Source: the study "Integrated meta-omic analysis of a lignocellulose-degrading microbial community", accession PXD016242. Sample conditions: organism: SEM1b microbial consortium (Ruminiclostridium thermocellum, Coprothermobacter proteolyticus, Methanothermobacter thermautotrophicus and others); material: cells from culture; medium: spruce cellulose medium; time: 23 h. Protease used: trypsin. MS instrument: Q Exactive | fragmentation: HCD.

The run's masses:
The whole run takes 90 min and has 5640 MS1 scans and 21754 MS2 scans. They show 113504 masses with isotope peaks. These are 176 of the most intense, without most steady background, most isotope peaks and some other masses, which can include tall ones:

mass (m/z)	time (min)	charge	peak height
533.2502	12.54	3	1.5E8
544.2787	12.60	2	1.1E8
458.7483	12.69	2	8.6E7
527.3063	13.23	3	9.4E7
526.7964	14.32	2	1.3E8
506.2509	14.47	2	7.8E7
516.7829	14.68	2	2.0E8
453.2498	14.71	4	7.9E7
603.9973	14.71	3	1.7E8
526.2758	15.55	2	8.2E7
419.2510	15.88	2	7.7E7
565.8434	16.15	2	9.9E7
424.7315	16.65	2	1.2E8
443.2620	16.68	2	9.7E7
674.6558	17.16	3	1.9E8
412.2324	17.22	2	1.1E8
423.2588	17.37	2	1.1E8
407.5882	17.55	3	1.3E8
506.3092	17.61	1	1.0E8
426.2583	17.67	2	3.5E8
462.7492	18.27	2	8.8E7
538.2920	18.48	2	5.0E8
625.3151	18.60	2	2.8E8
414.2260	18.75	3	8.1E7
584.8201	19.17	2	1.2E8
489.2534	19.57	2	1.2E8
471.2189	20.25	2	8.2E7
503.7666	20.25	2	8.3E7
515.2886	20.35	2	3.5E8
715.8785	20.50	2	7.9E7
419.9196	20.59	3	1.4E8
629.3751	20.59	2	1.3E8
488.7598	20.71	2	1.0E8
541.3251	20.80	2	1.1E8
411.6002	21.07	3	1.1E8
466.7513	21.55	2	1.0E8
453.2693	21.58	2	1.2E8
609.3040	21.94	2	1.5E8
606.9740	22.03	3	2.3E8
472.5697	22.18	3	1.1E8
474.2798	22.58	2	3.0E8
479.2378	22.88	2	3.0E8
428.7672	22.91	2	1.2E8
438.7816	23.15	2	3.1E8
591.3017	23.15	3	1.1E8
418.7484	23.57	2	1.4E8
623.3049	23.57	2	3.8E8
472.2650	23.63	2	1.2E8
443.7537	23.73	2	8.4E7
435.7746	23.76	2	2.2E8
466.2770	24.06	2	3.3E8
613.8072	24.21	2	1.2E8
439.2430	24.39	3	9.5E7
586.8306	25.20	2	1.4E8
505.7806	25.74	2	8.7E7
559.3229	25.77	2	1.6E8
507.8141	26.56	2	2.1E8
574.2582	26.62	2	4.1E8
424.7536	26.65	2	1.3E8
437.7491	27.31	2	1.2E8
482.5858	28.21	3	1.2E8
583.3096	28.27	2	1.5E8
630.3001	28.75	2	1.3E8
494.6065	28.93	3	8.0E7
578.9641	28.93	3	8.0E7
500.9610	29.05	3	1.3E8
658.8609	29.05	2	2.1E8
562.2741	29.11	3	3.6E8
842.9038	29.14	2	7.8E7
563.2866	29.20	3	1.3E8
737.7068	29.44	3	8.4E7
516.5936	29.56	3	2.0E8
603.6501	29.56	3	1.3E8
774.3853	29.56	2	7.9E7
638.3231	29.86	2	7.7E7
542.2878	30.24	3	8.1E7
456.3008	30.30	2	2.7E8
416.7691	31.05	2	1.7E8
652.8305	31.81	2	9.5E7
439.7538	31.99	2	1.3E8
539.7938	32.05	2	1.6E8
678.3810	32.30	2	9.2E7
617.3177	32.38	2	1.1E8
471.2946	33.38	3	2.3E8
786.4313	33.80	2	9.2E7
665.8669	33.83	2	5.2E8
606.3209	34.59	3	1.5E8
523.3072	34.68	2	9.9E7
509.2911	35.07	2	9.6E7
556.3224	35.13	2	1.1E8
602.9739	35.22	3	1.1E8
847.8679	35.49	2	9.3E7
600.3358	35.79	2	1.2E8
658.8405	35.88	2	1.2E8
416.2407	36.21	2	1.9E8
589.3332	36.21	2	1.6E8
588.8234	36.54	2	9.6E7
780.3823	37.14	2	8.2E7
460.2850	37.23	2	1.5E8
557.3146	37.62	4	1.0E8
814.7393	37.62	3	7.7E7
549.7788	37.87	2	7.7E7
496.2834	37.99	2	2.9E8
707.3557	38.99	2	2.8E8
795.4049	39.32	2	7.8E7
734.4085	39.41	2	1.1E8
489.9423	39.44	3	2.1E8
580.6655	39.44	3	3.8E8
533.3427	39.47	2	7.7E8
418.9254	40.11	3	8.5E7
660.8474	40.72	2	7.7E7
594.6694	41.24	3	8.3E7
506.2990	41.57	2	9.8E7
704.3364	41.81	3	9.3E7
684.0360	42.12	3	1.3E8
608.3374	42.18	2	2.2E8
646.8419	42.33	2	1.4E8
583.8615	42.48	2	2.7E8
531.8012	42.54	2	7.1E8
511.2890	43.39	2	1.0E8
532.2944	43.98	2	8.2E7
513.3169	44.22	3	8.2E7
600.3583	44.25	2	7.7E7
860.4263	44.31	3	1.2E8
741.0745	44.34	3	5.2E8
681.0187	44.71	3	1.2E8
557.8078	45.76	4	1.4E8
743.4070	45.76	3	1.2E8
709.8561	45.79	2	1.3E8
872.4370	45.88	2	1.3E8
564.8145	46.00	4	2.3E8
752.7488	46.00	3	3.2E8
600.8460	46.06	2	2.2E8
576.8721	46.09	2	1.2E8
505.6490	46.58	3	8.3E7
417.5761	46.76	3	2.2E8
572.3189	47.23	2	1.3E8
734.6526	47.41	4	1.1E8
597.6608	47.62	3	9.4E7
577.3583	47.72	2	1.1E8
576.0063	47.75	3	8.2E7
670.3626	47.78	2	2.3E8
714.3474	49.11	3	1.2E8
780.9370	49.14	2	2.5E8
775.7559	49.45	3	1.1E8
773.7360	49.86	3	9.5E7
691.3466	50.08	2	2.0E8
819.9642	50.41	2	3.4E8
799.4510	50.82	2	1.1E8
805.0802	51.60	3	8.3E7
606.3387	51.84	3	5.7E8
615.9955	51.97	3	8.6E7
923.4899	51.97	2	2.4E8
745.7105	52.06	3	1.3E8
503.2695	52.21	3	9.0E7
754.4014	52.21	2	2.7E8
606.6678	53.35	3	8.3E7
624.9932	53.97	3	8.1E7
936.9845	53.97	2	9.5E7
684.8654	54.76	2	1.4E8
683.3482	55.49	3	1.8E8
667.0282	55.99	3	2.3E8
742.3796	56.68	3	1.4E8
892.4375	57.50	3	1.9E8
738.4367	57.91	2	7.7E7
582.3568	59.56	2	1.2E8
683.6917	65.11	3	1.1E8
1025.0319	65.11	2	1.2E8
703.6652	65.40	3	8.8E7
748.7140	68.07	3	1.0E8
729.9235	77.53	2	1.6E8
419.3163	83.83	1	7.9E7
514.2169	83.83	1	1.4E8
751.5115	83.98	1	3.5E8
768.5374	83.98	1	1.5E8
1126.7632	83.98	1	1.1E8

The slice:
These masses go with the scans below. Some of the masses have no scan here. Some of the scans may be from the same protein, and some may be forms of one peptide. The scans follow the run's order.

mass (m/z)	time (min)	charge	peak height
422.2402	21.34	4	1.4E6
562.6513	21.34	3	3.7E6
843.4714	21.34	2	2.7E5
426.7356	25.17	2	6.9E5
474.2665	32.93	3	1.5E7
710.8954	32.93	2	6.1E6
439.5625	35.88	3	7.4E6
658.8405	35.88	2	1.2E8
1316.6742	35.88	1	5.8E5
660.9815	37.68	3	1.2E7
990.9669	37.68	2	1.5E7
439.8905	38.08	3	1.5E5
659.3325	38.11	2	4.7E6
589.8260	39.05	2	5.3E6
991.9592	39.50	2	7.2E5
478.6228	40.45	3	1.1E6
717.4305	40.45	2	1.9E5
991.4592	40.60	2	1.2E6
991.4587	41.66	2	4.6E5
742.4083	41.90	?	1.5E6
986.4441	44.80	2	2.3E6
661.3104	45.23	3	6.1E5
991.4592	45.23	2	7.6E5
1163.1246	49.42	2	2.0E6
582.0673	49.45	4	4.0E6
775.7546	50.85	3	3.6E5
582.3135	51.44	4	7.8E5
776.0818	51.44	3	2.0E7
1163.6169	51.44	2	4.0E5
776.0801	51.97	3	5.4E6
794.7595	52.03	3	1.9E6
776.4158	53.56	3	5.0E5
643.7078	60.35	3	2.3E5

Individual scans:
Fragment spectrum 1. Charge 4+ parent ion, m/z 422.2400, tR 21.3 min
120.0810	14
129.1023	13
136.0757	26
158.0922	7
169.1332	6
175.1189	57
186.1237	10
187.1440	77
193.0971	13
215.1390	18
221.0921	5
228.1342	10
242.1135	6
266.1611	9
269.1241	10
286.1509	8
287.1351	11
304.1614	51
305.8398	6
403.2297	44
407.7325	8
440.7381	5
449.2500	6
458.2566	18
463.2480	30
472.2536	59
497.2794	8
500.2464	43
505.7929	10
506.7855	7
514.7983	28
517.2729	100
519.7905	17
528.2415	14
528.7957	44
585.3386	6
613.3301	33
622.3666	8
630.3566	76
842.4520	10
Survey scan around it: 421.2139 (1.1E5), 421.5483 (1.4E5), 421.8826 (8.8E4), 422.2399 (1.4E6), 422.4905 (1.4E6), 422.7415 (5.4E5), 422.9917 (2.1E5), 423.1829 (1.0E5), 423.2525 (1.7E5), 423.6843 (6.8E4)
Explained peaks: 175.1189 (y1) | 304.1614 (y2) | 403.2297 (y3) | 517.2729 (y4) | 630.3566 (y5) | 266.1611 (b2) | 622.3666 (b5) | 842.4520 (b7) | 472.2536 (b8++) | 528.7957 (b9++) | 585.3386 (b10++) | 158.0922 (y1-NH3) | 286.1509 (y2-H2O) | 287.1351 (y2-NH3) | 500.2464 (y4-NH3) | 613.3301 (y5-NH3) | 463.2480 (b8-H2O++) | 519.7905 (b9-H2O++) | 187.1440 (internal-TI-CO) | 193.0971 (internal-GY-CO) | 215.1390 (internal-TI) | 221.0921 (internal-GY) | 228.1342 (internal-LN) | 136.0757 (immonium Y)
Peptide matches:
1) HKDKIGYTILNVER, 0.99
Protein: D-3-phosphoglycerate dehydrogenase (Cthe_3035, A3DJV2, Acetivibrio thermocellus)

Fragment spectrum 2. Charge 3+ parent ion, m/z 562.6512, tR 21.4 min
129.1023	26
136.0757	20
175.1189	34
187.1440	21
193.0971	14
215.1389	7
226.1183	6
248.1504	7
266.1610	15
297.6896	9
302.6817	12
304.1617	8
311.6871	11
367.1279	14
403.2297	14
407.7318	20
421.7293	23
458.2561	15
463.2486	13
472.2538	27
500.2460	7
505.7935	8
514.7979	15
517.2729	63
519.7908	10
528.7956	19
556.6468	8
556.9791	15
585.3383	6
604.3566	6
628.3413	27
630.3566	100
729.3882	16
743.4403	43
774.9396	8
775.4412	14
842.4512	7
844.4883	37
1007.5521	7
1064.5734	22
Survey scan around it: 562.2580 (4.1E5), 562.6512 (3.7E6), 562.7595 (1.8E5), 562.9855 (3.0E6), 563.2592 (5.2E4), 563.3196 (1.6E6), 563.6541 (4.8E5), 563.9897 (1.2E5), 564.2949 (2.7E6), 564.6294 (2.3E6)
The same neutral mass as scan 1, at another charge and at about the same time. Shared peaks include scan 1's b8++, b9++, b10++, y1, y2, y3, y4 and y5.
Explained peaks: 175.1189 (y1) | 304.1617 (y2) | 403.2297 (y3) | 517.2729 (y4) | 630.3566 (y5) | 743.4403 (y6) | 844.4883 (y7) | 1007.5521 (y8) | 1064.5734 (y9) | 774.9396 (y13++) | 266.1610 (b2) | 311.6871 (b5++) | 842.4512 (b7) | 421.7293 (b7++) | 472.2538 (b8++) | 528.7956 (b9++) | 585.3383 (b10++) | 500.2460 (y4-NH3) | 248.1504 (b2-H2O) | 604.3566 (b5-H2O) | 302.6817 (b5-H2O++) | 463.2486 (b8-H2O++) | 519.7908 (b9-H2O++) | 556.6468 (parent-H2O+++) | 556.9791 (parent-NH3+++) | 187.1440 (internal-TI-CO) | 215.1389 (internal-TI) | 136.0757 (immonium Y) | 775.4412 (y13++ iso1)
Peptide matches:
1) HKDKIGYTILNVER, 0.99
Protein: D-3-phosphoglycerate dehydrogenase (Cthe_3035, A3DJV2, Acetivibrio thermocellus)

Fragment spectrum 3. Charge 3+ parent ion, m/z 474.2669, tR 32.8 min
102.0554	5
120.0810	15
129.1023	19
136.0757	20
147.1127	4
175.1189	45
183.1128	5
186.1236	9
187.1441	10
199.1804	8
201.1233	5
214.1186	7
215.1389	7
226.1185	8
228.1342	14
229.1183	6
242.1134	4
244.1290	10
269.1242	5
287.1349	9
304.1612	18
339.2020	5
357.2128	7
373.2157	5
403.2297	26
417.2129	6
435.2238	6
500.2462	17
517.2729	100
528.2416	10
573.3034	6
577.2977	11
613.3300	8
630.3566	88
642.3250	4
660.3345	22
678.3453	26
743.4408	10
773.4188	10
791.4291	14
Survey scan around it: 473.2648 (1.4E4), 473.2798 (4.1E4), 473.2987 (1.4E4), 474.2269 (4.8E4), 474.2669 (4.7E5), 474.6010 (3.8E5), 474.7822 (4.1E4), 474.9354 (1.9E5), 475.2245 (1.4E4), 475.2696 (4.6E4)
Against scan 1, this peptide measures about 265.15 Da lighter. Shared peaks include that scan's y1, y2, y3, y4 and y5. Shifted by that mass: that scan's b5 to 357.2128 (b3 here), b7 to 577.2977 (b5 here).
Explained peaks: 175.1189 (y1) | 304.1612 (y2) | 403.2297 (y3) | 517.2729 (y4) | 630.3566 (y5) | 743.4408 (y6) | 244.1290 (b2) | 357.2128 (b3) | 577.2977 (b5) | 678.3453 (b6) | 791.4291 (b7) | 287.1349 (y2-NH3) | 500.2462 (y4-NH3) | 613.3300 (y5-NH3) | 226.1185 (b2-H2O) | 339.2020 (b3-H2O) | 660.3345 (b6-H2O) | 773.4188 (b7-H2O) | 186.1236 (internal-NV-CO) | 187.1441 (internal-TI-CO) | 201.1233 (internal-VE-CO) | 214.1186 (internal-NV) | 215.1389 (internal-TI) | 228.1342 (internal-LN) | 229.1183 (internal-VE) | 435.2238 (internal-IGYT) | 102.0554 (immonium E) | 136.0757 (immonium Y)
Peptide matches:
1) DKIGYTILNVER, 0.98
Protein: D-3-phosphoglycerate dehydrogenase (Cthe_3035, A3DJV2, Acetivibrio thermocellus)

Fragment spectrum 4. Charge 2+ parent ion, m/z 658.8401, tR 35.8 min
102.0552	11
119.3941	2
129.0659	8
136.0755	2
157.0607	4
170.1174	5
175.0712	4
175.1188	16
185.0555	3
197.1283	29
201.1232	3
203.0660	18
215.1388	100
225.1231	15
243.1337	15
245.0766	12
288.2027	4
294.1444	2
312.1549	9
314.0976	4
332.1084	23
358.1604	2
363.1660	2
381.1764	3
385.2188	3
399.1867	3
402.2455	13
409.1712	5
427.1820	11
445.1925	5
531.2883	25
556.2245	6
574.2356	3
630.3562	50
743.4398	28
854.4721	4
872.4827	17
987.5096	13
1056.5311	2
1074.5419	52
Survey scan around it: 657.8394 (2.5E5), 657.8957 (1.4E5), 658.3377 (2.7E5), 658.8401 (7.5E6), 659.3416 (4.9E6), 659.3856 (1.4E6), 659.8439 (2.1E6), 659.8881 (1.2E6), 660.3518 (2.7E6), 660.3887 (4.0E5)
Explained peaks: 175.1188 (y1) | 288.2027 (y2) | 402.2455 (y3) | 531.2883 (y4) | 630.3562 (y5) | 743.4398 (y6) | 872.4827 (y7) | 987.5096 (y8) | 1074.5419 (y9) | 243.1337 (b2) | 445.1925 (b4) | 574.2356 (b5) | 385.2188 (y3-NH3) | 854.4721 (y7-H2O) | 1056.5311 (y9-H2O) | 225.1231 (b2-H2O) | 312.1549 (b3-H2O) | 427.1820 (b4-H2O) | 556.2245 (b5-H2O) | 102.0552 (a1) | 215.1388 (a2) | 175.0712 (internal-SD-CO) | 185.0555 (internal-SD-H2O) | 201.1232 (internal-IS) | 203.0660 (internal-SD) | 245.0766 (internal-DE) | 314.0976 (internal-SDE-H2O) | 332.1084 (internal-SDE) | 358.1604 (internal-DEI)
Peptide matches:
1) EISDEIVENIR, 0.99
Protein: D-3-phosphoglycerate dehydrogenase (Cthe_3035, A3DJV2, Acetivibrio thermocellus)

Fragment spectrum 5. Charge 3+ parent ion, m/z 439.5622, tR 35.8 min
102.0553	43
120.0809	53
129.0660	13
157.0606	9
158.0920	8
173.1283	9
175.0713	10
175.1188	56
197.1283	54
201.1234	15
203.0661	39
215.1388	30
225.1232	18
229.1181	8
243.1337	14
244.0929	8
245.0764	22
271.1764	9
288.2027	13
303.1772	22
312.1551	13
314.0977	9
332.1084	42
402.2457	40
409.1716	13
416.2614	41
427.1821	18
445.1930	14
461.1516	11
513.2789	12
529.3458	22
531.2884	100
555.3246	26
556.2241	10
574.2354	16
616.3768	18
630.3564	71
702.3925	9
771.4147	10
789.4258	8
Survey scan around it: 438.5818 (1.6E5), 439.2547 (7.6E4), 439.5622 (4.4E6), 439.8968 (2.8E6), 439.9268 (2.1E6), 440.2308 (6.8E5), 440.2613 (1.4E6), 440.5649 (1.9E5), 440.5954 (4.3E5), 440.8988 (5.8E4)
Same neutral mass as scan 4, at another charge and at about the same time. The peaks in common include that scan's b2, b4, b5, y1, y2, y3, y4 and y5.
Explained peaks: 175.1188 (y1) | 288.2027 (y2) | 402.2457 (y3) | 531.2884 (y4) | 630.3564 (y5) | 243.1337 (b2) | 445.1930 (b4) | 574.2354 (b5) | 158.0920 (y1-NH3) | 271.1764 (y2-NH3) | 513.2789 (y4-H2O) | 225.1232 (b2-H2O) | 312.1551 (b3-H2O) | 427.1821 (b4-H2O) | 556.2241 (b5-H2O) | 102.0553 (a1) | 215.1388 (a2) | 173.1283 (internal-IS-CO) | 175.0713 (internal-SD-CO) | 201.1234 (internal-IS) | 203.0661 (internal-SD) | 229.1181 (internal-VE) | 244.0929 (internal-EN) | 245.0764 (internal-DE) | 314.0977 (internal-SDE-H2O) | 332.1084 (internal-SDE)
Peptide matches:
1) EISDEIVENIR, 0.99
Protein: D-3-phosphoglycerate dehydrogenase (Cthe_3035, A3DJV2, Acetivibrio thermocellus)
Likely also present: VRGIEFSLLQR (3+, m/z 439.93): 303.1772 (y2) | 416.2614 (y3) | 529.3458 (y4) | 555.3246 (b5) | 616.3768 (y5) | 702.3925 (b6) | 789.4258 (b7)

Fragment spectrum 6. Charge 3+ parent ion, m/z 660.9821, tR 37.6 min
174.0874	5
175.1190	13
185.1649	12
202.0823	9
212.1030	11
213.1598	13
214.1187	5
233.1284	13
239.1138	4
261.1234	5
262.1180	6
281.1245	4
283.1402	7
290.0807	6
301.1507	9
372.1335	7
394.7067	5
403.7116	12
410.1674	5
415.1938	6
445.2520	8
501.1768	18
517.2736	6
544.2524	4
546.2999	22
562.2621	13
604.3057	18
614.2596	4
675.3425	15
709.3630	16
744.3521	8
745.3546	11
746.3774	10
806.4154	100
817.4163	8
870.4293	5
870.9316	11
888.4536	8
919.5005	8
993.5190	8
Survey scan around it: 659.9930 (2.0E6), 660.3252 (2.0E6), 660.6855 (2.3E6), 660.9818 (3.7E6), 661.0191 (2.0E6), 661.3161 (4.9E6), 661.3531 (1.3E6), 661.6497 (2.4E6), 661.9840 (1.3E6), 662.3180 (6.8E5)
Explained peaks: 175.1190 (y1) | 445.2520 (y4) | 546.2999 (y5) | 709.3630 (y6) | 806.4154 (y7) | 403.7116 (y7++) | 919.5005 (y8) | 202.0823 (b2) | 301.1507 (b3) | 415.1938 (b4) | 562.2621 (b5) | 394.7067 (y7-H2O++) | 283.1402 (b3-H2O) | 544.2524 (b5-H2O) | 174.0874 (a2) | 212.1030 (internal-PN) | 214.1187 (internal-VN) | 233.1284 (internal-PY-CO) | 261.1234 (internal-PY) | 262.1180 (internal-NF) | 290.0807 (internal-C(cam)E) | 372.1335 (internal-PNC(cam)) | 501.1768 (internal-PNC(cam)E) | 614.2596 (internal-PNC(cam)EL)
Peptide matches:
1) NSVNFPNC(cam)ELPYTGNVR, 0.99
Protein: D-3-phosphoglycerate dehydrogenase (Cthe_3035, A3DJV2, Acetivibrio thermocellus)
Likely also present: VLILC(cam)AHDAVAAAASAEAAR (3+, m/z 660.68): 213.1598 (b2) | 517.2736 (y5) | 604.3057 (y6) | 675.3425 (y7) | 746.3774 (y8) | 817.4163 (y9) | 888.4536 (y10) | 993.5190 (b9)

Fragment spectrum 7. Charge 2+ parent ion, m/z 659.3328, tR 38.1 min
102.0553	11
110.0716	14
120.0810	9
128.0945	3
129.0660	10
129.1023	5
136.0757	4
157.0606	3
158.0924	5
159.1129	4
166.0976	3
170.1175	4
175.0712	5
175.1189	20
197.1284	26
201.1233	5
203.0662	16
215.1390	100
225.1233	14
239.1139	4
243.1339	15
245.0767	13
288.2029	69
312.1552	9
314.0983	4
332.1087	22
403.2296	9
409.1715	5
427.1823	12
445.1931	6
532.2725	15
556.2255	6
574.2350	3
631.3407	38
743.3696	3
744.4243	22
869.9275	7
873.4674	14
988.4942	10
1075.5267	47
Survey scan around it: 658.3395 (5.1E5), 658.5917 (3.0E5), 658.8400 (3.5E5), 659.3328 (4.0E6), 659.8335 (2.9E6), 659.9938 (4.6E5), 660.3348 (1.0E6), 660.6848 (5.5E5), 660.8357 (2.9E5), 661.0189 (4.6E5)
Relative to scan 4, the neutral mass is about 0.99 Da heavier. Recurring here: that scan's b2, b4, b5, y1 and y2. Moved by the same mass: scan 4's y3 to 403.2296, y4 to 532.2725, y5 to 631.3407, y6 to 744.4243, y7 to 873.4674.
Explained peaks: 175.1189 (y1) | 288.2029 (y2) | 403.2296 (y3) | 532.2725 (y4) | 631.3407 (y5) | 744.4243 (y6) | 873.4674 (y7) | 988.4942 (y8) | 1075.5267 (y9) | 243.1339 (b2) | 445.1931 (b4) | 574.2350 (b5) | 158.0924 (y1-NH3) | 225.1233 (b2-H2O) | 312.1552 (b3-H2O) | 427.1823 (b4-H2O) | 556.2255 (b5-H2O) | 102.0553 (a1) | 215.1390 (a2) | 175.0712 (internal-SD-CO) | 201.1233 (internal-IS) | 203.0662 (internal-SD) | 245.0767 (internal-DE) | 314.0983 (internal-SDE-H2O) | 332.1087 (internal-SDE)
Peptide matches:
1) EISDEIVEN(deam)IR, 0.99
Protein: D-3-phosphoglycerate dehydrogenase (Cthe_3035, A3DJV2, Acetivibrio thermocellus)

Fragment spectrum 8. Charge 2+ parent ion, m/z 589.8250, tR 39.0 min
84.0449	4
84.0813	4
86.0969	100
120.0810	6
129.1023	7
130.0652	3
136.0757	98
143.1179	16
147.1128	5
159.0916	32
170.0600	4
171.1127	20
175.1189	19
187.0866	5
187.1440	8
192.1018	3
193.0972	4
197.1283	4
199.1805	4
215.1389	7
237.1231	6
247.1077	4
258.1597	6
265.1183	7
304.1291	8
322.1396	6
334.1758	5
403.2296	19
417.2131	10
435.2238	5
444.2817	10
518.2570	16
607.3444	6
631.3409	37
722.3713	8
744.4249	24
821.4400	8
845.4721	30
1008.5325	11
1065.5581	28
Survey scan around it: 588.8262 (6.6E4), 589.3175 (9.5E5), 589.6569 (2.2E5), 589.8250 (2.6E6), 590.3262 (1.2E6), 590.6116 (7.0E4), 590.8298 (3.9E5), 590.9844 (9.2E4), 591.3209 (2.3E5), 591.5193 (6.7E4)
Explained peaks: 175.1189 (y1) | 403.2296 (y3) | 518.2570 (y4) | 631.3409 (y5) | 744.4249 (y6) | 845.4721 (y7) | 1008.5325 (y8) | 1065.5581 (y9) | 171.1127 (b2) | 334.1758 (b3) | 435.2238 (b4) | 417.2131 (b4-H2O) | 143.1179 (a2) | 187.1440 (internal-TI-CO) | 197.1283 (internal-TI-H2O) | 215.1389 (internal-TI) | 237.1231 (internal-YT-CO) | 247.1077 (internal-YT-H2O) | 265.1183 (internal-YT) | 304.1291 (internal-GYT-H2O) | 322.1396 (internal-GYT) | 84.0449 (immonium E-H2O) | 86.0969 (immonium L/I) | 136.0757 (immonium Y)
Peptide matches:
1) IGYTILN(deam)VER, 0.99
Protein: D-3-phosphoglycerate dehydrogenase (Cthe_3035, A3DJV2, Acetivibrio thermocellus)

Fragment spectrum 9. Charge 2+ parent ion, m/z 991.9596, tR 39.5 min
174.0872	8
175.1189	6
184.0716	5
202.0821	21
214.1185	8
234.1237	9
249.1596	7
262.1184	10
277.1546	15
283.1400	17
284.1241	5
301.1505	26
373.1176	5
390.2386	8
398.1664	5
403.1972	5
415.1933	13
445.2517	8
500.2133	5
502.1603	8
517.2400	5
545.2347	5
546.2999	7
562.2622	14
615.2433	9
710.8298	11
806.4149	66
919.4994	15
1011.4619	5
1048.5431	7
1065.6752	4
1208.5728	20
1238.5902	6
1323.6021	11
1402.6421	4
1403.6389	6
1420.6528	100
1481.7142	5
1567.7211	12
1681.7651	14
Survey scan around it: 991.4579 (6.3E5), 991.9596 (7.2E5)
Explained peaks: 175.1189 (y1) | 445.2517 (y4) | 546.2999 (y5) | 806.4149 (y7) | 919.4994 (y8) | 1048.5431 (y9) | 1208.5728 (y10) | 1323.6021 (y11) | 1420.6528 (y12) | 710.8298 (y12++) | 1567.7211 (y13) | 1681.7651 (y14) | 202.0821 (b2) | 301.1505 (b3) | 415.1933 (b4) | 562.2622 (b5) | 1402.6421 (y12-H2O) | 184.0716 (b2-H2O) | 283.1400 (b3-H2O) | 284.1241 (b3-NH3) | 398.1664 (b4-NH3) | 545.2347 (b5-NH3) | 174.0872 (a2) | 214.1185 (internal-VN) | 234.1237 (internal-NF-CO) | 262.1184 (internal-NF) | 373.1176 (internal-PN(deam)C(cam)) | 500.2133 (internal-C(cam)ELP) | 502.1603 (internal-PN(deam)C(cam)E) | 615.2433 (internal-PN(deam)C(cam)EL) | 1403.6389 (y12-H2O iso1)
Peptide matches:
1) NSVNFPN(deam)C(cam)ELPYTGNVR with an M+1 precursor, 0.90
Protein: D-3-phosphoglycerate dehydrogenase (Cthe_3035, A3DJV2, Acetivibrio thermocellus)

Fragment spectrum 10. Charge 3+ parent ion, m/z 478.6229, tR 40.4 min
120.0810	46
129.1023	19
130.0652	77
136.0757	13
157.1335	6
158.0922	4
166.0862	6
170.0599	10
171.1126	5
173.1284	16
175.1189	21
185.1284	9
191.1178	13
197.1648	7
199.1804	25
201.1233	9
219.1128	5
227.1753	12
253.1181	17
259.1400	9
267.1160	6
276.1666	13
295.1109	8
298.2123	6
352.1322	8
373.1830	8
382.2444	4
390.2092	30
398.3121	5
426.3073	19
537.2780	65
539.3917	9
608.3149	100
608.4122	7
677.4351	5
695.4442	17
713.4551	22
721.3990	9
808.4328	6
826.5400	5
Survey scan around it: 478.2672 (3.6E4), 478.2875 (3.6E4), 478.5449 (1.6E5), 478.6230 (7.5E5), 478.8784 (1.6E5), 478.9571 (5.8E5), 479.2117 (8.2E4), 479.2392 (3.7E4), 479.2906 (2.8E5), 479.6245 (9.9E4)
Explained peaks: 175.1189 (y1) | 276.1666 (y2) | 390.2092 (y3) | 537.2780 (y4) | 608.3149 (y5) | 721.3990 (y6) | 808.4328 (y7) | 426.3073 (b4) | 539.3917 (b5) | 713.4551 (b7) | 826.5400 (b8) | 158.0922 (y1-NH3) | 259.1400 (y2-NH3) | 373.1830 (y3-NH3) | 608.4122 (b6-H2O) | 695.4442 (b7-H2O) | 398.3121 (a4) | 157.1335 (internal-LA-CO) | 173.1284 (internal-LS-CO) | 185.1284 (internal-LA) | 191.1178 (internal-AF-CO) | 199.1804 (internal-IL-CO) | 201.1233 (internal-LS) | 219.1128 (internal-AF) | 227.1753 (internal-IL) | 298.2123 (internal-LAI) | 120.0810 (immonium F)
Peptide matches:
1) KLAILSSIAFNTR, 0.99
Protein: Homoserine dehydrogenase (hom, F4LVW6, Tepidanaerobacter acetatoxydans)

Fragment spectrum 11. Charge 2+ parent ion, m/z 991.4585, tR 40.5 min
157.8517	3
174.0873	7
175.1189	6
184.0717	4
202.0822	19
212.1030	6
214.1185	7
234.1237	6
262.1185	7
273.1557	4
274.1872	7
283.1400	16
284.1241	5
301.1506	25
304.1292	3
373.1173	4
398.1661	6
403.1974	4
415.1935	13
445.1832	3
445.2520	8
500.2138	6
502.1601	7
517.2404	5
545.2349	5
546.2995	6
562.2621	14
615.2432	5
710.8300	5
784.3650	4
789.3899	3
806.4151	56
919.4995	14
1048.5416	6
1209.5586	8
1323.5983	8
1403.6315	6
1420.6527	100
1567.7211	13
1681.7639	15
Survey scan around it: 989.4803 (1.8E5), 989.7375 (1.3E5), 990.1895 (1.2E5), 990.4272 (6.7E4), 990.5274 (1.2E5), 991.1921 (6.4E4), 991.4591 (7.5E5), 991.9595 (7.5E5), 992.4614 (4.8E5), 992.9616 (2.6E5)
Against scan 6, the neutral mass is about 0.98 Da heavier. The peaks in common include scan 6's b3, b4, b5, y1, y4, y5, y7 and y8.
Explained peaks: 175.1189 (y1) | 274.1872 (y2) | 445.2520 (y4) | 546.2995 (y5) | 806.4151 (y7) | 919.4995 (y8) | 1048.5416 (y9) | 1323.5983 (y11) | 1420.6527 (y12) | 710.8300 (y12++) | 1567.7211 (y13) | 784.3650 (y13++) | 1681.7639 (y14) | 202.0822 (b2) | 301.1506 (b3) | 415.1935 (b4) | 562.2621 (b5) | 789.3899 (y7-NH3) | 1403.6315 (y12-NH3) | 184.0717 (b2-H2O) | 283.1400 (b3-H2O) | 284.1241 (b3-NH3) | 398.1661 (b4-NH3) | 545.2349 (b5-NH3) | 174.0873 (a2) | 273.1557 (a3) | 214.1185 (internal-VN) | 234.1237 (internal-NF-CO) | 262.1185 (internal-NF) | 373.1173 (internal-PN(deam)C(cam)) | 500.2138 (internal-C(cam)ELP) | 502.1601 (internal-PN(deam)C(cam)E) | 615.2432 (internal-PN(deam)C(cam)EL)
Peptide matches:
1) NSVNFPN(deam)C(cam)ELPYTGNVR, 0.95
Protein: D-3-phosphoglycerate dehydrogenase (Cthe_3035, A3DJV2, Acetivibrio thermocellus)

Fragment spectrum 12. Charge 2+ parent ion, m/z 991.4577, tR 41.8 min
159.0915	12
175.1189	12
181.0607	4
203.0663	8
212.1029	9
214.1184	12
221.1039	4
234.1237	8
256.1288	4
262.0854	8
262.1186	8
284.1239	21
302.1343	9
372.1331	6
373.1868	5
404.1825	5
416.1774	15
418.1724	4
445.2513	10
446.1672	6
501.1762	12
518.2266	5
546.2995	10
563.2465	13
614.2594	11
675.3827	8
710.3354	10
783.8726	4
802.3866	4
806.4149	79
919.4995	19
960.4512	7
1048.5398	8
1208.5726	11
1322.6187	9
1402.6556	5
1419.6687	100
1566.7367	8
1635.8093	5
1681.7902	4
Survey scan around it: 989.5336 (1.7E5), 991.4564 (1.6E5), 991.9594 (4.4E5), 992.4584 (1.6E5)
The same precursor as scan 11. A modification may sit on another residue here, which would move the fragments between the two sites. Shared peaks include that scan's y1, y4, y5, y7, y8 and y9.
Explained peaks: 175.1189 (y1) | 445.2513 (y4) | 546.2995 (y5) | 806.4149 (y7) | 919.4995 (y8) | 1048.5398 (y9) | 1208.5726 (y10) | 1322.6187 (y11) | 1419.6687 (y12) | 710.3354 (y12++) | 1566.7367 (y13) | 783.8726 (y13++) | 203.0663 (b2) | 302.1343 (b3) | 416.1774 (b4) | 563.2465 (b5) | 284.1239 (b3-H2O) | 212.1029 (internal-PN) | 214.1184 (internal-VN) | 234.1237 (internal-NF-CO) | 262.1186 (internal-NF) | 372.1331 (internal-PNC(cam)) | 501.1762 (internal-PNC(cam)E) | 614.2594 (internal-PNC(cam)EL)
Peptide matches:
1) N(deam)SVNFPNC(cam)ELPYTGNVR, 0.98
Protein: D-3-phosphoglycerate dehydrogenase (Cthe_3035, A3DJV2, Acetivibrio thermocellus)

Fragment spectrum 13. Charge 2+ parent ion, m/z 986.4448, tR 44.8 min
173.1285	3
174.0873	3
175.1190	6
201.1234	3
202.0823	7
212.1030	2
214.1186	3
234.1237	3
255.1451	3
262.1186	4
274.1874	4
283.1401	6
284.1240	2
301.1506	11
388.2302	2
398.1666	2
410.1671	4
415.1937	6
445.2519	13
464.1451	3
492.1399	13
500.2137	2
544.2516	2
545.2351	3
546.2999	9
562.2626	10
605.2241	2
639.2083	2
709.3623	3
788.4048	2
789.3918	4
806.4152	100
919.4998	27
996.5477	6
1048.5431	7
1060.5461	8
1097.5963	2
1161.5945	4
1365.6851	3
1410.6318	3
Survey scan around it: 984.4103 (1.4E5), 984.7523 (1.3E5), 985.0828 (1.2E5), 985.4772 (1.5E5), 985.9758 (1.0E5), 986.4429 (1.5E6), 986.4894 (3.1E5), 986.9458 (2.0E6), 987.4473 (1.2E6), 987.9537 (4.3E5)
Compared with scan 6, this peptide measures about 9.05 Da lighter. Recurring here: scan 6's b4, b5, y1, y4, y5, y6, y7 and y8.
Explained peaks: 175.1190 (y1) | 274.1874 (y2) | 388.2302 (y3) | 445.2519 (y4) | 546.2999 (y5) | 709.3623 (y6) | 806.4152 (y7) | 919.4998 (y8) | 1048.5431 (y9) | 1410.6318 (y12) | 202.0823 (b2) | 301.1506 (b3) | 415.1937 (b4) | 562.2626 (b5) | 788.4048 (y7-H2O) | 789.3918 (y7-NH3) | 283.1401 (b3-H2O) | 284.1240 (b3-NH3) | 398.1666 (b4-NH3) | 544.2516 (b5-H2O) | 545.2351 (b5-NH3) | 174.0873 (a2) | 212.1030 (internal-PN) | 214.1186 (internal-VN) | 234.1237 (internal-NF-CO) | 262.1186 (internal-NF) | 492.1399 (internal-PNC(triox)E) | 605.2241 (internal-PNC(triox)EL)
Peptide matches:
1) NSVNFPNC(triox)ELPYTGNVR, 0.85
Protein: D-3-phosphoglycerate dehydrogenase (Cthe_3035, A3DJV2, Acetivibrio thermocellus)

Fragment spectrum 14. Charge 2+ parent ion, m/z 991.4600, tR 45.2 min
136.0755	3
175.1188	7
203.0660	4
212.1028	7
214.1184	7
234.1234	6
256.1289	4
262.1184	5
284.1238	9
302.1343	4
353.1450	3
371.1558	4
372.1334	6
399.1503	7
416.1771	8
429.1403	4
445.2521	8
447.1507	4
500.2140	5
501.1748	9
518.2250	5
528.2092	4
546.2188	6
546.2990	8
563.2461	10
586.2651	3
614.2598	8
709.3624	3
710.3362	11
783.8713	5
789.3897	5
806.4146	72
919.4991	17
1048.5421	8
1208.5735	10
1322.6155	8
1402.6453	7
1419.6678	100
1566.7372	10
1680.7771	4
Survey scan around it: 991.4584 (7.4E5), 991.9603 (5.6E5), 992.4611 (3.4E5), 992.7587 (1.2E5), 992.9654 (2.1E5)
Same precursor as scan 11, but 5 min later. A modification may sit on another residue here, which would move the fragments between the two sites. The peaks in common include scan 11's y1, y4, y5, y7, y8 and y9.
Explained peaks: 175.1188 (y1) | 445.2521 (y4) | 546.2990 (y5) | 709.3624 (y6) | 806.4146 (y7) | 919.4991 (y8) | 1048.5421 (y9) | 1208.5735 (y10) | 1322.6155 (y11) | 1419.6678 (y12) | 710.3362 (y12++) | 1566.7372 (y13) | 783.8713 (y13++) | 1680.7771 (y14) | 203.0660 (b2) | 302.1343 (b3) | 416.1771 (b4) | 563.2461 (b5) | 789.3897 (y7-NH3) | 1402.6453 (y12-NH3) | 284.1238 (b3-H2O) | 399.1503 (b4-NH3) | 546.2188 (b5-NH3) | 212.1028 (internal-PN) | 214.1184 (internal-VN) | 234.1234 (internal-NF-CO) | 262.1184 (internal-NF) | 372.1334 (internal-PNC(cam)) | 500.2140 (internal-C(cam)ELP) | 501.1748 (internal-PNC(cam)E) | 614.2598 (internal-PNC(cam)EL) | 136.0755 (immonium Y)
Peptide matches:
1) N(deam)SVNFPNC(cam)ELPYTGNVR, 0.95
Protein: D-3-phosphoglycerate dehydrogenase (Cthe_3035, A3DJV2, Acetivibrio thermocellus)

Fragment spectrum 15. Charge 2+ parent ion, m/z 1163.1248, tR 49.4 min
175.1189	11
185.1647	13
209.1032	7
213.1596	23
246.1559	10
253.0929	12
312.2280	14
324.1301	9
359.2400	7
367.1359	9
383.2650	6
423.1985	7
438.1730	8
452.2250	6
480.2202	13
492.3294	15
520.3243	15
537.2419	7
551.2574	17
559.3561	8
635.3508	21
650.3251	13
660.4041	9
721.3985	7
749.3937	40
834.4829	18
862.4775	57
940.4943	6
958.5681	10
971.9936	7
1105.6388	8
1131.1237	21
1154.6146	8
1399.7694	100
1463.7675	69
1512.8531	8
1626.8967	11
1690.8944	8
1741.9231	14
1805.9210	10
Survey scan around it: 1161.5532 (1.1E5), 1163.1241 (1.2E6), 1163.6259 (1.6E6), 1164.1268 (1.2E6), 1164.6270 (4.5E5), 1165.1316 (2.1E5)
Explained peaks: 175.1189 (y1) | 246.1559 (y2) | 359.2400 (y3) | 559.3561 (y5) | 660.4041 (y6) | 958.5681 (y9) | 1105.6388 (y10) | 1463.7675 (y13) | 1690.8944 (y15) | 1805.9210 (y16) | 971.9936 (y17++) | 213.1596 (b2) | 312.2280 (b3) | 383.2650 (b4) | 520.3243 (b5) | 635.3508 (b6) | 749.3937 (b7) | 862.4775 (b8) | 1399.7694 (y13-CH4SO) | 1512.8531 (y14-CH4SO) | 1626.8967 (y15-CH4SO) | 1741.9231 (y16-CH4SO) | 185.1647 (a2) | 492.3294 (a5) | 721.3985 (a7) | 834.4829 (a8) | 1131.1237 (parent-CH4SO++) | 1154.6146 (parent-NH3++) | 209.1032 (internal-AH) | 253.0929 (internal-HD) | 324.1301 (internal-AHD) | 367.1359 (internal-HDN) | 423.1985 (internal-VAHD) | 438.1730 (internal-AHDN) | 480.2202 (internal-HDNI)
Peptide matches:
1) VIVAHDNIPNM(ox)FGQITSLIAR, 0.99
Protein: D-3-phosphoglycerate dehydrogenase (Cthe_3035, A3DJV2, Acetivibrio thermocellus)

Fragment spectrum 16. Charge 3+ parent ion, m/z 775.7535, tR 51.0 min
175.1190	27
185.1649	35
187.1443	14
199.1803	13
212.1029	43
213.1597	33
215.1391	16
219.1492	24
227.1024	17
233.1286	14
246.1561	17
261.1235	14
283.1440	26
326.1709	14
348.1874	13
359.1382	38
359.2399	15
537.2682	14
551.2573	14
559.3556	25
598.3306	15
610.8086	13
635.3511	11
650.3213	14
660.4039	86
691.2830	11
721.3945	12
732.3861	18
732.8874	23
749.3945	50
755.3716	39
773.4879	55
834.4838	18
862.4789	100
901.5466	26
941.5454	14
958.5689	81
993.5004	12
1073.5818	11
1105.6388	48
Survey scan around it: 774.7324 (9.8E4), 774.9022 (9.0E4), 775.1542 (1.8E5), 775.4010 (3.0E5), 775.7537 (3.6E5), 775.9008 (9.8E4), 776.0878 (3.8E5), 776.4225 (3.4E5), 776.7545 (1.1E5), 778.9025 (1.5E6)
The same neutral mass as scan 15, in a different charge state, but 2 min later. Shared peaks include scan 15's b8, y1, y2, y3, y5, y6, y9 and y10.
Explained peaks: 175.1190 (y1) | 246.1561 (y2) | 359.2399 (y3) | 559.3556 (y5) | 660.4039 (y6) | 773.4879 (y7) | 901.5466 (y8) | 958.5689 (y9) | 1105.6388 (y10) | 732.3861 (y13++) | 213.1597 (b2) | 635.3511 (b6) | 749.3945 (b7) | 862.4789 (b8) | 1073.5818 (b10) | 610.8086 (b11++) | 941.5454 (y9-NH3) | 185.1649 (a2) | 721.3945 (a7) | 834.4838 (a8) | 187.1443 (internal-IT-CO) | 212.1029 (internal-PN) | 215.1391 (internal-IT) | 359.1382 (internal-PNM(ox)) | 691.2830 (internal-PNM(ox)FGQ) | 732.8874 (y13++ iso1)
Peptide matches:
1) VIVAHDNIPNM(ox)FGQITSLIAR, 0.99
Protein: D-3-phosphoglycerate dehydrogenase (Cthe_3035, A3DJV2, Acetivibrio thermocellus)

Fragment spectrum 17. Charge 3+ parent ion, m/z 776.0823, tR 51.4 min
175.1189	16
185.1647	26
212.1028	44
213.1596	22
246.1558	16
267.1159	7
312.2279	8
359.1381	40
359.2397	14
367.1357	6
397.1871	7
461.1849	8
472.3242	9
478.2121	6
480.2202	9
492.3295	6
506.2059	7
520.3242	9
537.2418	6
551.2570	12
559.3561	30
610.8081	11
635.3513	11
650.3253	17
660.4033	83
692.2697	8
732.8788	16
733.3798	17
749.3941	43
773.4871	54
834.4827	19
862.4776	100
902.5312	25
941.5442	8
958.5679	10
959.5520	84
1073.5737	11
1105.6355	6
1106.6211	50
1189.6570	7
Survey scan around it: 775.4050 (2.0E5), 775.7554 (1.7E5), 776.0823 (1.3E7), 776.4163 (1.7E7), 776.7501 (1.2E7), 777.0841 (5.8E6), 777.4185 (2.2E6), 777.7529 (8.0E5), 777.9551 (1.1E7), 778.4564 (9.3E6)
Relative to scan 16, the neutral mass is about 0.99 Da heavier. Shared peaks include that scan's b10, b11++, y1, y2, y3, y5, y6 and y7. Moved by the same mass, divided by the ion's charge: scan 16's y8 to 902.5312, y9 to 959.5520, y10 to 1106.6211, y13++ to 732.8788.
Explained peaks: 175.1189 (y1) | 246.1558 (y2) | 359.2397 (y3) | 472.3242 (y4) | 559.3561 (y5) | 660.4033 (y6) | 773.4871 (y7) | 902.5312 (y8) | 959.5520 (y9) | 1106.6211 (y10) | 732.8788 (y13++) | 213.1596 (b2) | 312.2279 (b3) | 520.3242 (b5) | 635.3513 (b6) | 749.3941 (b7) | 862.4776 (b8) | 1073.5737 (b10) | 610.8081 (b11++) | 941.5442 (y9-H2O) | 1189.6570 (y11-CH4SO) | 185.1647 (a2) | 492.3295 (a5) | 834.4827 (a8) | 212.1028 (internal-PN) | 359.1381 (internal-PNM(ox)) | 367.1357 (internal-HDN) | 480.2202 (internal-HDNI) | 506.2059 (internal-PNM(ox)F) | 692.2697 (internal-PNM(ox)FGQ(deam)) | 733.3798 (y13++ iso1)
Peptide matches:
1) VIVAHDNIPNM(ox)FGQ(deam)ITSLIAR, 0.99
Protein: D-3-phosphoglycerate dehydrogenase (Cthe_3035, A3DJV2, Acetivibrio thermocellus)

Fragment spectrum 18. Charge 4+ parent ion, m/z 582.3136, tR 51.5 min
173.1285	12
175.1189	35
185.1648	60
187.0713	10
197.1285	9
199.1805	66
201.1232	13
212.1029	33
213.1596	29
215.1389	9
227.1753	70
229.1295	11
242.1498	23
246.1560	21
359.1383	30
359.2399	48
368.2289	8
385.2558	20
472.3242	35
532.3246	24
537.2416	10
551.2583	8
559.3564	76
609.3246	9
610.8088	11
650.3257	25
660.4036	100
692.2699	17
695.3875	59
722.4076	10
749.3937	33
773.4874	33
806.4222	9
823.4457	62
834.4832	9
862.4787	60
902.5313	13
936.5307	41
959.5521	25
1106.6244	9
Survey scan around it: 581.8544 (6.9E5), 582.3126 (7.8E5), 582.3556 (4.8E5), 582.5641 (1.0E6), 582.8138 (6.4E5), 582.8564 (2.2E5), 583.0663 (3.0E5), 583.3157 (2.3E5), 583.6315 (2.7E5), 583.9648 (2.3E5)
Same neutral mass as scan 17, at another charge and at about the same time. Shared peaks include scan 17's y3, y4, y5, y6, y7, y8, y9 and y10.
Explained peaks: 175.1189 (y1) | 246.1560 (y2) | 359.2399 (y3) | 472.3242 (y4) | 559.3564 (y5) | 660.4036 (y6) | 773.4874 (y7) | 902.5313 (y8) | 959.5521 (y9) | 1106.6244 (y10) | 213.1596 (b2) | 749.3937 (b7) | 862.4787 (b8) | 610.8088 (b11++) | 229.1295 (y2-NH3) | 185.1648 (a2) | 834.4832 (a8) | 173.1285 (internal-SL-CO) | 187.0713 (internal-GQ(deam)) | 197.1285 (internal-IT-H2O) | 199.1805 (internal-LI-CO) | 201.1232 (internal-SL) | 212.1029 (internal-PN) | 215.1389 (internal-IT) | 227.1753 (internal-LI) | 359.1383 (internal-PNM(ox)) | 692.2699 (internal-PNM(ox)FGQ(deam))
Peptide matches:
1) VIVAHDNIPNM(ox)FGQ(deam)ITSLIAR, 0.95
Protein: D-3-phosphoglycerate dehydrogenase (Cthe_3035, A3DJV2, Acetivibrio thermocellus)

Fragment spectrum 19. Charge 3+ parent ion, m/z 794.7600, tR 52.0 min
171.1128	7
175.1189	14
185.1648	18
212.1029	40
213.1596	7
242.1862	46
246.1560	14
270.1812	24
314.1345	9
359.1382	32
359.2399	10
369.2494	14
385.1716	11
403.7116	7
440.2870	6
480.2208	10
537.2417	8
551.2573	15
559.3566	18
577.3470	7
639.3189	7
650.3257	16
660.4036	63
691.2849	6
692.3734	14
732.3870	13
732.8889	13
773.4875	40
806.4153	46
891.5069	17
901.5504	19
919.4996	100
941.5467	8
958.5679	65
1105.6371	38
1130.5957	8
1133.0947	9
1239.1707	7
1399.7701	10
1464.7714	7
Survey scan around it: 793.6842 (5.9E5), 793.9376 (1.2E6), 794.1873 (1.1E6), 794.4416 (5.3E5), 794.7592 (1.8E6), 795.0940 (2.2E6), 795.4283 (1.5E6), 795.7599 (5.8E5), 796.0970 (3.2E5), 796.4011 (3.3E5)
Against scan 16, this peptide measures about 57.02 Da heavier. Shared peaks include scan 16's y3, y5, y6, y7, y8, y9, y10 and y13++. Moved by the same mass: that scan's b2 to 270.1812, b6 to 692.3734, b7 to 806.4153, b8 to 919.4996, b10 to 1130.5957.
Explained peaks: 175.1189 (y1) | 246.1560 (y2) | 359.2399 (y3) | 559.3566 (y5) | 660.4036 (y6) | 773.4875 (y7) | 901.5504 (y8) | 958.5679 (y9) | 1105.6371 (y10) | 732.3870 (y13++) | 270.1812 (b2) | 369.2494 (b3) | 440.2870 (b4) | 577.3470 (b5) | 692.3734 (b6) | 806.4153 (b7) | 403.7116 (b7++) | 919.4996 (b8) | 1130.5957 (b10) | 639.3189 (b11++) | 941.5467 (y9-NH3) | 1399.7701 (y13-CH4SO) | 242.1862 (a2) | 891.5069 (a8) | 171.1128 (internal-VA) | 185.1648 (internal-IV-CO) | 212.1029 (internal-PN) | 213.1596 (internal-IV) | 359.1382 (internal-PNM(ox)) | 480.2208 (internal-HDNI) | 691.2849 (internal-PNM(ox)FGQ) | 732.8889 (y13++ iso1)
Peptide matches:
1) (cam)-VIVAHDNIPNM(ox)FGQITSLIAR, 0.70
Protein: D-3-phosphoglycerate dehydrogenase (Cthe_3035, A3DJV2, Acetivibrio thermocellus), if the peptide is right

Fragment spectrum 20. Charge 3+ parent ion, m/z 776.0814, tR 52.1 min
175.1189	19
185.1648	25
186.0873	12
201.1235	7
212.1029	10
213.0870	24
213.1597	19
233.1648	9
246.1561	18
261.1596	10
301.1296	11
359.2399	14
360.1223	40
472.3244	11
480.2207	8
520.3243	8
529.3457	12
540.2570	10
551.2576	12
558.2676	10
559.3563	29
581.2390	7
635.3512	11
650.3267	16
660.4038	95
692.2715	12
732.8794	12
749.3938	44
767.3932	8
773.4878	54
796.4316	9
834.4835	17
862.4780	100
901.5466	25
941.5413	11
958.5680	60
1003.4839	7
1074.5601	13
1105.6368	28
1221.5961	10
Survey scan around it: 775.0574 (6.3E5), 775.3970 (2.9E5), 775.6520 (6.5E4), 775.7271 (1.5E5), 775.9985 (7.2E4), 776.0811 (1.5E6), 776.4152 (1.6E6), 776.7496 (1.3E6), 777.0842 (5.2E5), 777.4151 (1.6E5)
The same precursor as scan 17. A modification may sit on another residue here, which would move the fragments between the two sites. The peaks in common include that scan's y1, y2, y3, y4, y5, y6, y7 and y13++.
Explained peaks: 175.1189 (y1) | 246.1561 (y2) | 359.2399 (y3) | 472.3244 (y4) | 559.3563 (y5) | 660.4038 (y6) | 773.4878 (y7) | 901.5466 (y8) | 958.5680 (y9) | 1105.6368 (y10) | 732.8794 (y13++) | 213.1597 (b2) | 520.3243 (b5) | 635.3512 (b6) | 749.3938 (b7) | 862.4780 (b8) | 1074.5601 (b10) | 1221.5961 (b11) | 941.5413 (y9-NH3) | 185.1648 (a2) | 834.4835 (a8) | 186.0873 (internal-GQ) | 201.1235 (internal-SL) | 213.0870 (internal-PN(deam)) | 360.1223 (internal-PN(deam)M(ox)) | 480.2207 (internal-HDNI) | 692.2715 (internal-PN(deam)M(ox)FGQ)
Peptide matches:
1) VIVAHDNIPN(deam)M(ox)FGQITSLIAR, 0.98
Protein: D-3-phosphoglycerate dehydrogenase (Cthe_3035, A3DJV2, Acetivibrio thermocellus)

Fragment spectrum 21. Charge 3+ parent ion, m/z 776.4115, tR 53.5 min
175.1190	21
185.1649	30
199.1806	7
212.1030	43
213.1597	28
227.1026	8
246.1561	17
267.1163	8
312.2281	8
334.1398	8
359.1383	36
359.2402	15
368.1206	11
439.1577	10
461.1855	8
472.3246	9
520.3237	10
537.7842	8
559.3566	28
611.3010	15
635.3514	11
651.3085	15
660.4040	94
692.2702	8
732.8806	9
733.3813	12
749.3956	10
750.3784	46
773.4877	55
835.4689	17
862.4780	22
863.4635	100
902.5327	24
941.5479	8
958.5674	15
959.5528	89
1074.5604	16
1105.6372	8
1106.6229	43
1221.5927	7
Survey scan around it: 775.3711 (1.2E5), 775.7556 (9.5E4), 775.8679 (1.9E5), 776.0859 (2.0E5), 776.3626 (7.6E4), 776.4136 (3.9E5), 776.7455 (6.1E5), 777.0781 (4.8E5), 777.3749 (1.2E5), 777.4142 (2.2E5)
Against scan 18, this peptide measures about 0.99 Da heavier. The peaks in common include that scan's y3, y4, y5, y6, y7, y8, y9 and y10. Shifted by that mass, divided by the ion's charge: scan 18's b7 to 750.3784, b8 to 863.4635, b11++ to 611.3010.
Explained peaks: 175.1190 (y1) | 246.1561 (y2) | 359.2402 (y3) | 472.3246 (y4) | 559.3566 (y5) | 660.4040 (y6) | 773.4877 (y7) | 902.5327 (y8) | 959.5528 (y9) | 1106.6229 (y10) | 732.8806 (y13++) | 213.1597 (b2) | 312.2281 (b3) | 520.3237 (b5) | 635.3514 (b6) | 750.3784 (b7) | 863.4635 (b8) | 1074.5604 (b10) | 537.7842 (b10++) | 1221.5927 (b11) | 611.3010 (b11++) | 941.5479 (y9-H2O) | 185.1649 (a2) | 835.4689 (a8) | 212.1030 (internal-PN) | 334.1398 (internal-FGQ(deam)) | 359.1383 (internal-PNM(ox)) | 368.1206 (internal-HDN(deam)) | 439.1577 (internal-AHDN(deam)) | 692.2702 (internal-PNM(ox)FGQ(deam)) | 733.3813 (y13++ iso1)
Peptide matches:
1) VIVAHDN(deam)IPNM(ox)FGQ(deam)ITSLIAR, 0.90
2) VIVAHDNIPN(deam)M(ox)FGQ(deam)ITSLIAR, 0.05
These differ only in where the modification sits.
Protein: D-3-phosphoglycerate dehydrogenase (Cthe_3035, A3DJV2, Acetivibrio thermocellus)

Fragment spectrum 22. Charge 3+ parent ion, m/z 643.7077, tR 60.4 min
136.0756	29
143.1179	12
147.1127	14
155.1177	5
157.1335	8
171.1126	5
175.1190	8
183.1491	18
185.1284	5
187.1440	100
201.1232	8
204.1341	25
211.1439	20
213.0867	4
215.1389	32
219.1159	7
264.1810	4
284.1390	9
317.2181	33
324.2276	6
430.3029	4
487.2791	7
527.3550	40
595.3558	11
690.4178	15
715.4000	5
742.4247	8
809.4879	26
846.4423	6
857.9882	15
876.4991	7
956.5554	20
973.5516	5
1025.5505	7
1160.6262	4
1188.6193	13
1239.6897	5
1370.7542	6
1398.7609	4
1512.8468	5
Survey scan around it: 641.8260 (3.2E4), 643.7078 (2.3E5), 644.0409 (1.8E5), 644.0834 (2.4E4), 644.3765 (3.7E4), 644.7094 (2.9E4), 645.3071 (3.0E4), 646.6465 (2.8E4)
Explained peaks: 147.1127 (y1) | 204.1341 (y2) | 317.2181 (y3) | 430.3029 (y4) | 527.3550 (y5) | 264.1810 (y5++) | 690.4178 (y6) | 876.4991 (y7) | 973.5516 (y8) | 487.2791 (y8++) | 857.9882 (y14++) | 215.1389 (b2) | 809.4879 (b7) | 956.5554 (b8) | 1239.6897 (b10) | 187.1440 (a2) | 143.1179 (internal-LG-CO) | 171.1126 (internal-LG) | 183.1491 (internal-PI-CO) | 211.1439 (internal-PI) | 213.0867 (internal-PD) | 284.1390 (internal-PW) | 324.2276 (internal-PIL) | 136.0756 (immonium Y)
Peptide matches:
1) TLLLRPDFPWYPILGK, 0.99
Protein: Uncharacterized protein (Cthe_0820, A3DDM6, Acetivibrio thermocellus)

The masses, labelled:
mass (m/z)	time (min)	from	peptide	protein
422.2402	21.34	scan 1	HKDKIGYTILNVER	D-3-phosphoglycerate dehydrogenase (A3DJV2)
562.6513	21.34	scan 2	HKDKIGYTILNVER	D-3-phosphoglycerate dehydrogenase (A3DJV2)
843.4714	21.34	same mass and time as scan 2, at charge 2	HKDKIGYTILNVER	D-3-phosphoglycerate dehydrogenase (A3DJV2)
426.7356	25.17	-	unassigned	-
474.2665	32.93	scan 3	DKIGYTILNVER	D-3-phosphoglycerate dehydrogenase (A3DJV2)
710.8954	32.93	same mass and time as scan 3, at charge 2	DKIGYTILNVER	D-3-phosphoglycerate dehydrogenase (A3DJV2)
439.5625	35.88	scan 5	EISDEIVENIR	D-3-phosphoglycerate dehydrogenase (A3DJV2)
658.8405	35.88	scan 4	EISDEIVENIR	D-3-phosphoglycerate dehydrogenase (A3DJV2)
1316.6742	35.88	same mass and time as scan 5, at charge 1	EISDEIVENIR	D-3-phosphoglycerate dehydrogenase (A3DJV2)
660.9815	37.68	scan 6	NSVNFPNC(cam)ELPYTGNVR	D-3-phosphoglycerate dehydrogenase (A3DJV2)
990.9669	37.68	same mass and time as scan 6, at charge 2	NSVNFPNC(cam)ELPYTGNVR	D-3-phosphoglycerate dehydrogenase (A3DJV2)
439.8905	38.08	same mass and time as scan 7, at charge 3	EISDEIVEN(deam)IR	D-3-phosphoglycerate dehydrogenase (A3DJV2)
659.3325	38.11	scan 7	EISDEIVEN(deam)IR	D-3-phosphoglycerate dehydrogenase (A3DJV2)
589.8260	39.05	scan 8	IGYTILN(deam)VER	D-3-phosphoglycerate dehydrogenase (A3DJV2)
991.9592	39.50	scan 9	NSVNFPN(deam)C(cam)ELPYTGNVR with an M+1 precursor	D-3-phosphoglycerate dehydrogenase (A3DJV2)
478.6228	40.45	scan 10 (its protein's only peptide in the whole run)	KLAILSSIAFNTR	hom (rests on one peptide)
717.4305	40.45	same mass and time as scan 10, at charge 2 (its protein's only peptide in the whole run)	KLAILSSIAFNTR	hom (rests on one peptide)
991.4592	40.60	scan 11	NSVNFPN(deam)C(cam)ELPYTGNVR	D-3-phosphoglycerate dehydrogenase (A3DJV2)
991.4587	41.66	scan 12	N(deam)SVNFPNC(cam)ELPYTGNVR	D-3-phosphoglycerate dehydrogenase (A3DJV2)
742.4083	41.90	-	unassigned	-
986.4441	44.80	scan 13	NSVNFPNC(triox)ELPYTGNVR	D-3-phosphoglycerate dehydrogenase (A3DJV2)
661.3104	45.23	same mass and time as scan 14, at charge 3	N(deam)SVNFPNC(cam)ELPYTGNVR	D-3-phosphoglycerate dehydrogenase (A3DJV2)
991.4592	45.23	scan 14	N(deam)SVNFPNC(cam)ELPYTGNVR	D-3-phosphoglycerate dehydrogenase (A3DJV2)
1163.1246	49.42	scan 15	VIVAHDNIPNM(ox)FGQITSLIAR	D-3-phosphoglycerate dehydrogenase (A3DJV2)
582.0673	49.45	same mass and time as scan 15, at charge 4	VIVAHDNIPNM(ox)FGQITSLIAR	D-3-phosphoglycerate dehydrogenase (A3DJV2)
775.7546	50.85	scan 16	VIVAHDNIPNM(ox)FGQITSLIAR	D-3-phosphoglycerate dehydrogenase (A3DJV2)
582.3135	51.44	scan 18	VIVAHDNIPNM(ox)FGQ(deam)ITSLIAR	D-3-phosphoglycerate dehydrogenase (A3DJV2)
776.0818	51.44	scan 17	VIVAHDNIPNM(ox)FGQ(deam)ITSLIAR	D-3-phosphoglycerate dehydrogenase (A3DJV2)
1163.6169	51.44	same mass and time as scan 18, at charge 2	VIVAHDNIPNM(ox)FGQ(deam)ITSLIAR	D-3-phosphoglycerate dehydrogenase (A3DJV2)
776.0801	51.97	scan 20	VIVAHDNIPN(deam)M(ox)FGQITSLIAR	D-3-phosphoglycerate dehydrogenase (A3DJV2)
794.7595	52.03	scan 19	(cam)-VIVAHDNIPNM(ox)FGQITSLIAR (uncertain)	D-3-phosphoglycerate dehydrogenase (A3DJV2), if the peptide is right
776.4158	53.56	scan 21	VIVAHDN(deam)IPNM(ox)FGQ(deam)ITSLIAR (site uncertain)	D-3-phosphoglycerate dehydrogenase (A3DJV2)
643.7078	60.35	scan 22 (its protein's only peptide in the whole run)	TLLLRPDFPWYPILGK	Uncharacterized protein (A3DDM6) (rests on one peptide)

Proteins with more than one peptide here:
- Scans 1, 2, 3, 4, 5, 6, 7, 8, 9, 11, 12, 13, 14, 15, 16, 17, 18, 20 and 21: 6 peptides of D-3-phosphoglycerate dehydrogenase (Cthe_3035, A3DJV2, Acetivibrio thermocellus). These scans cover residues 303-340 and 352-376 of its 391 residues. Scan 19 may belong here too.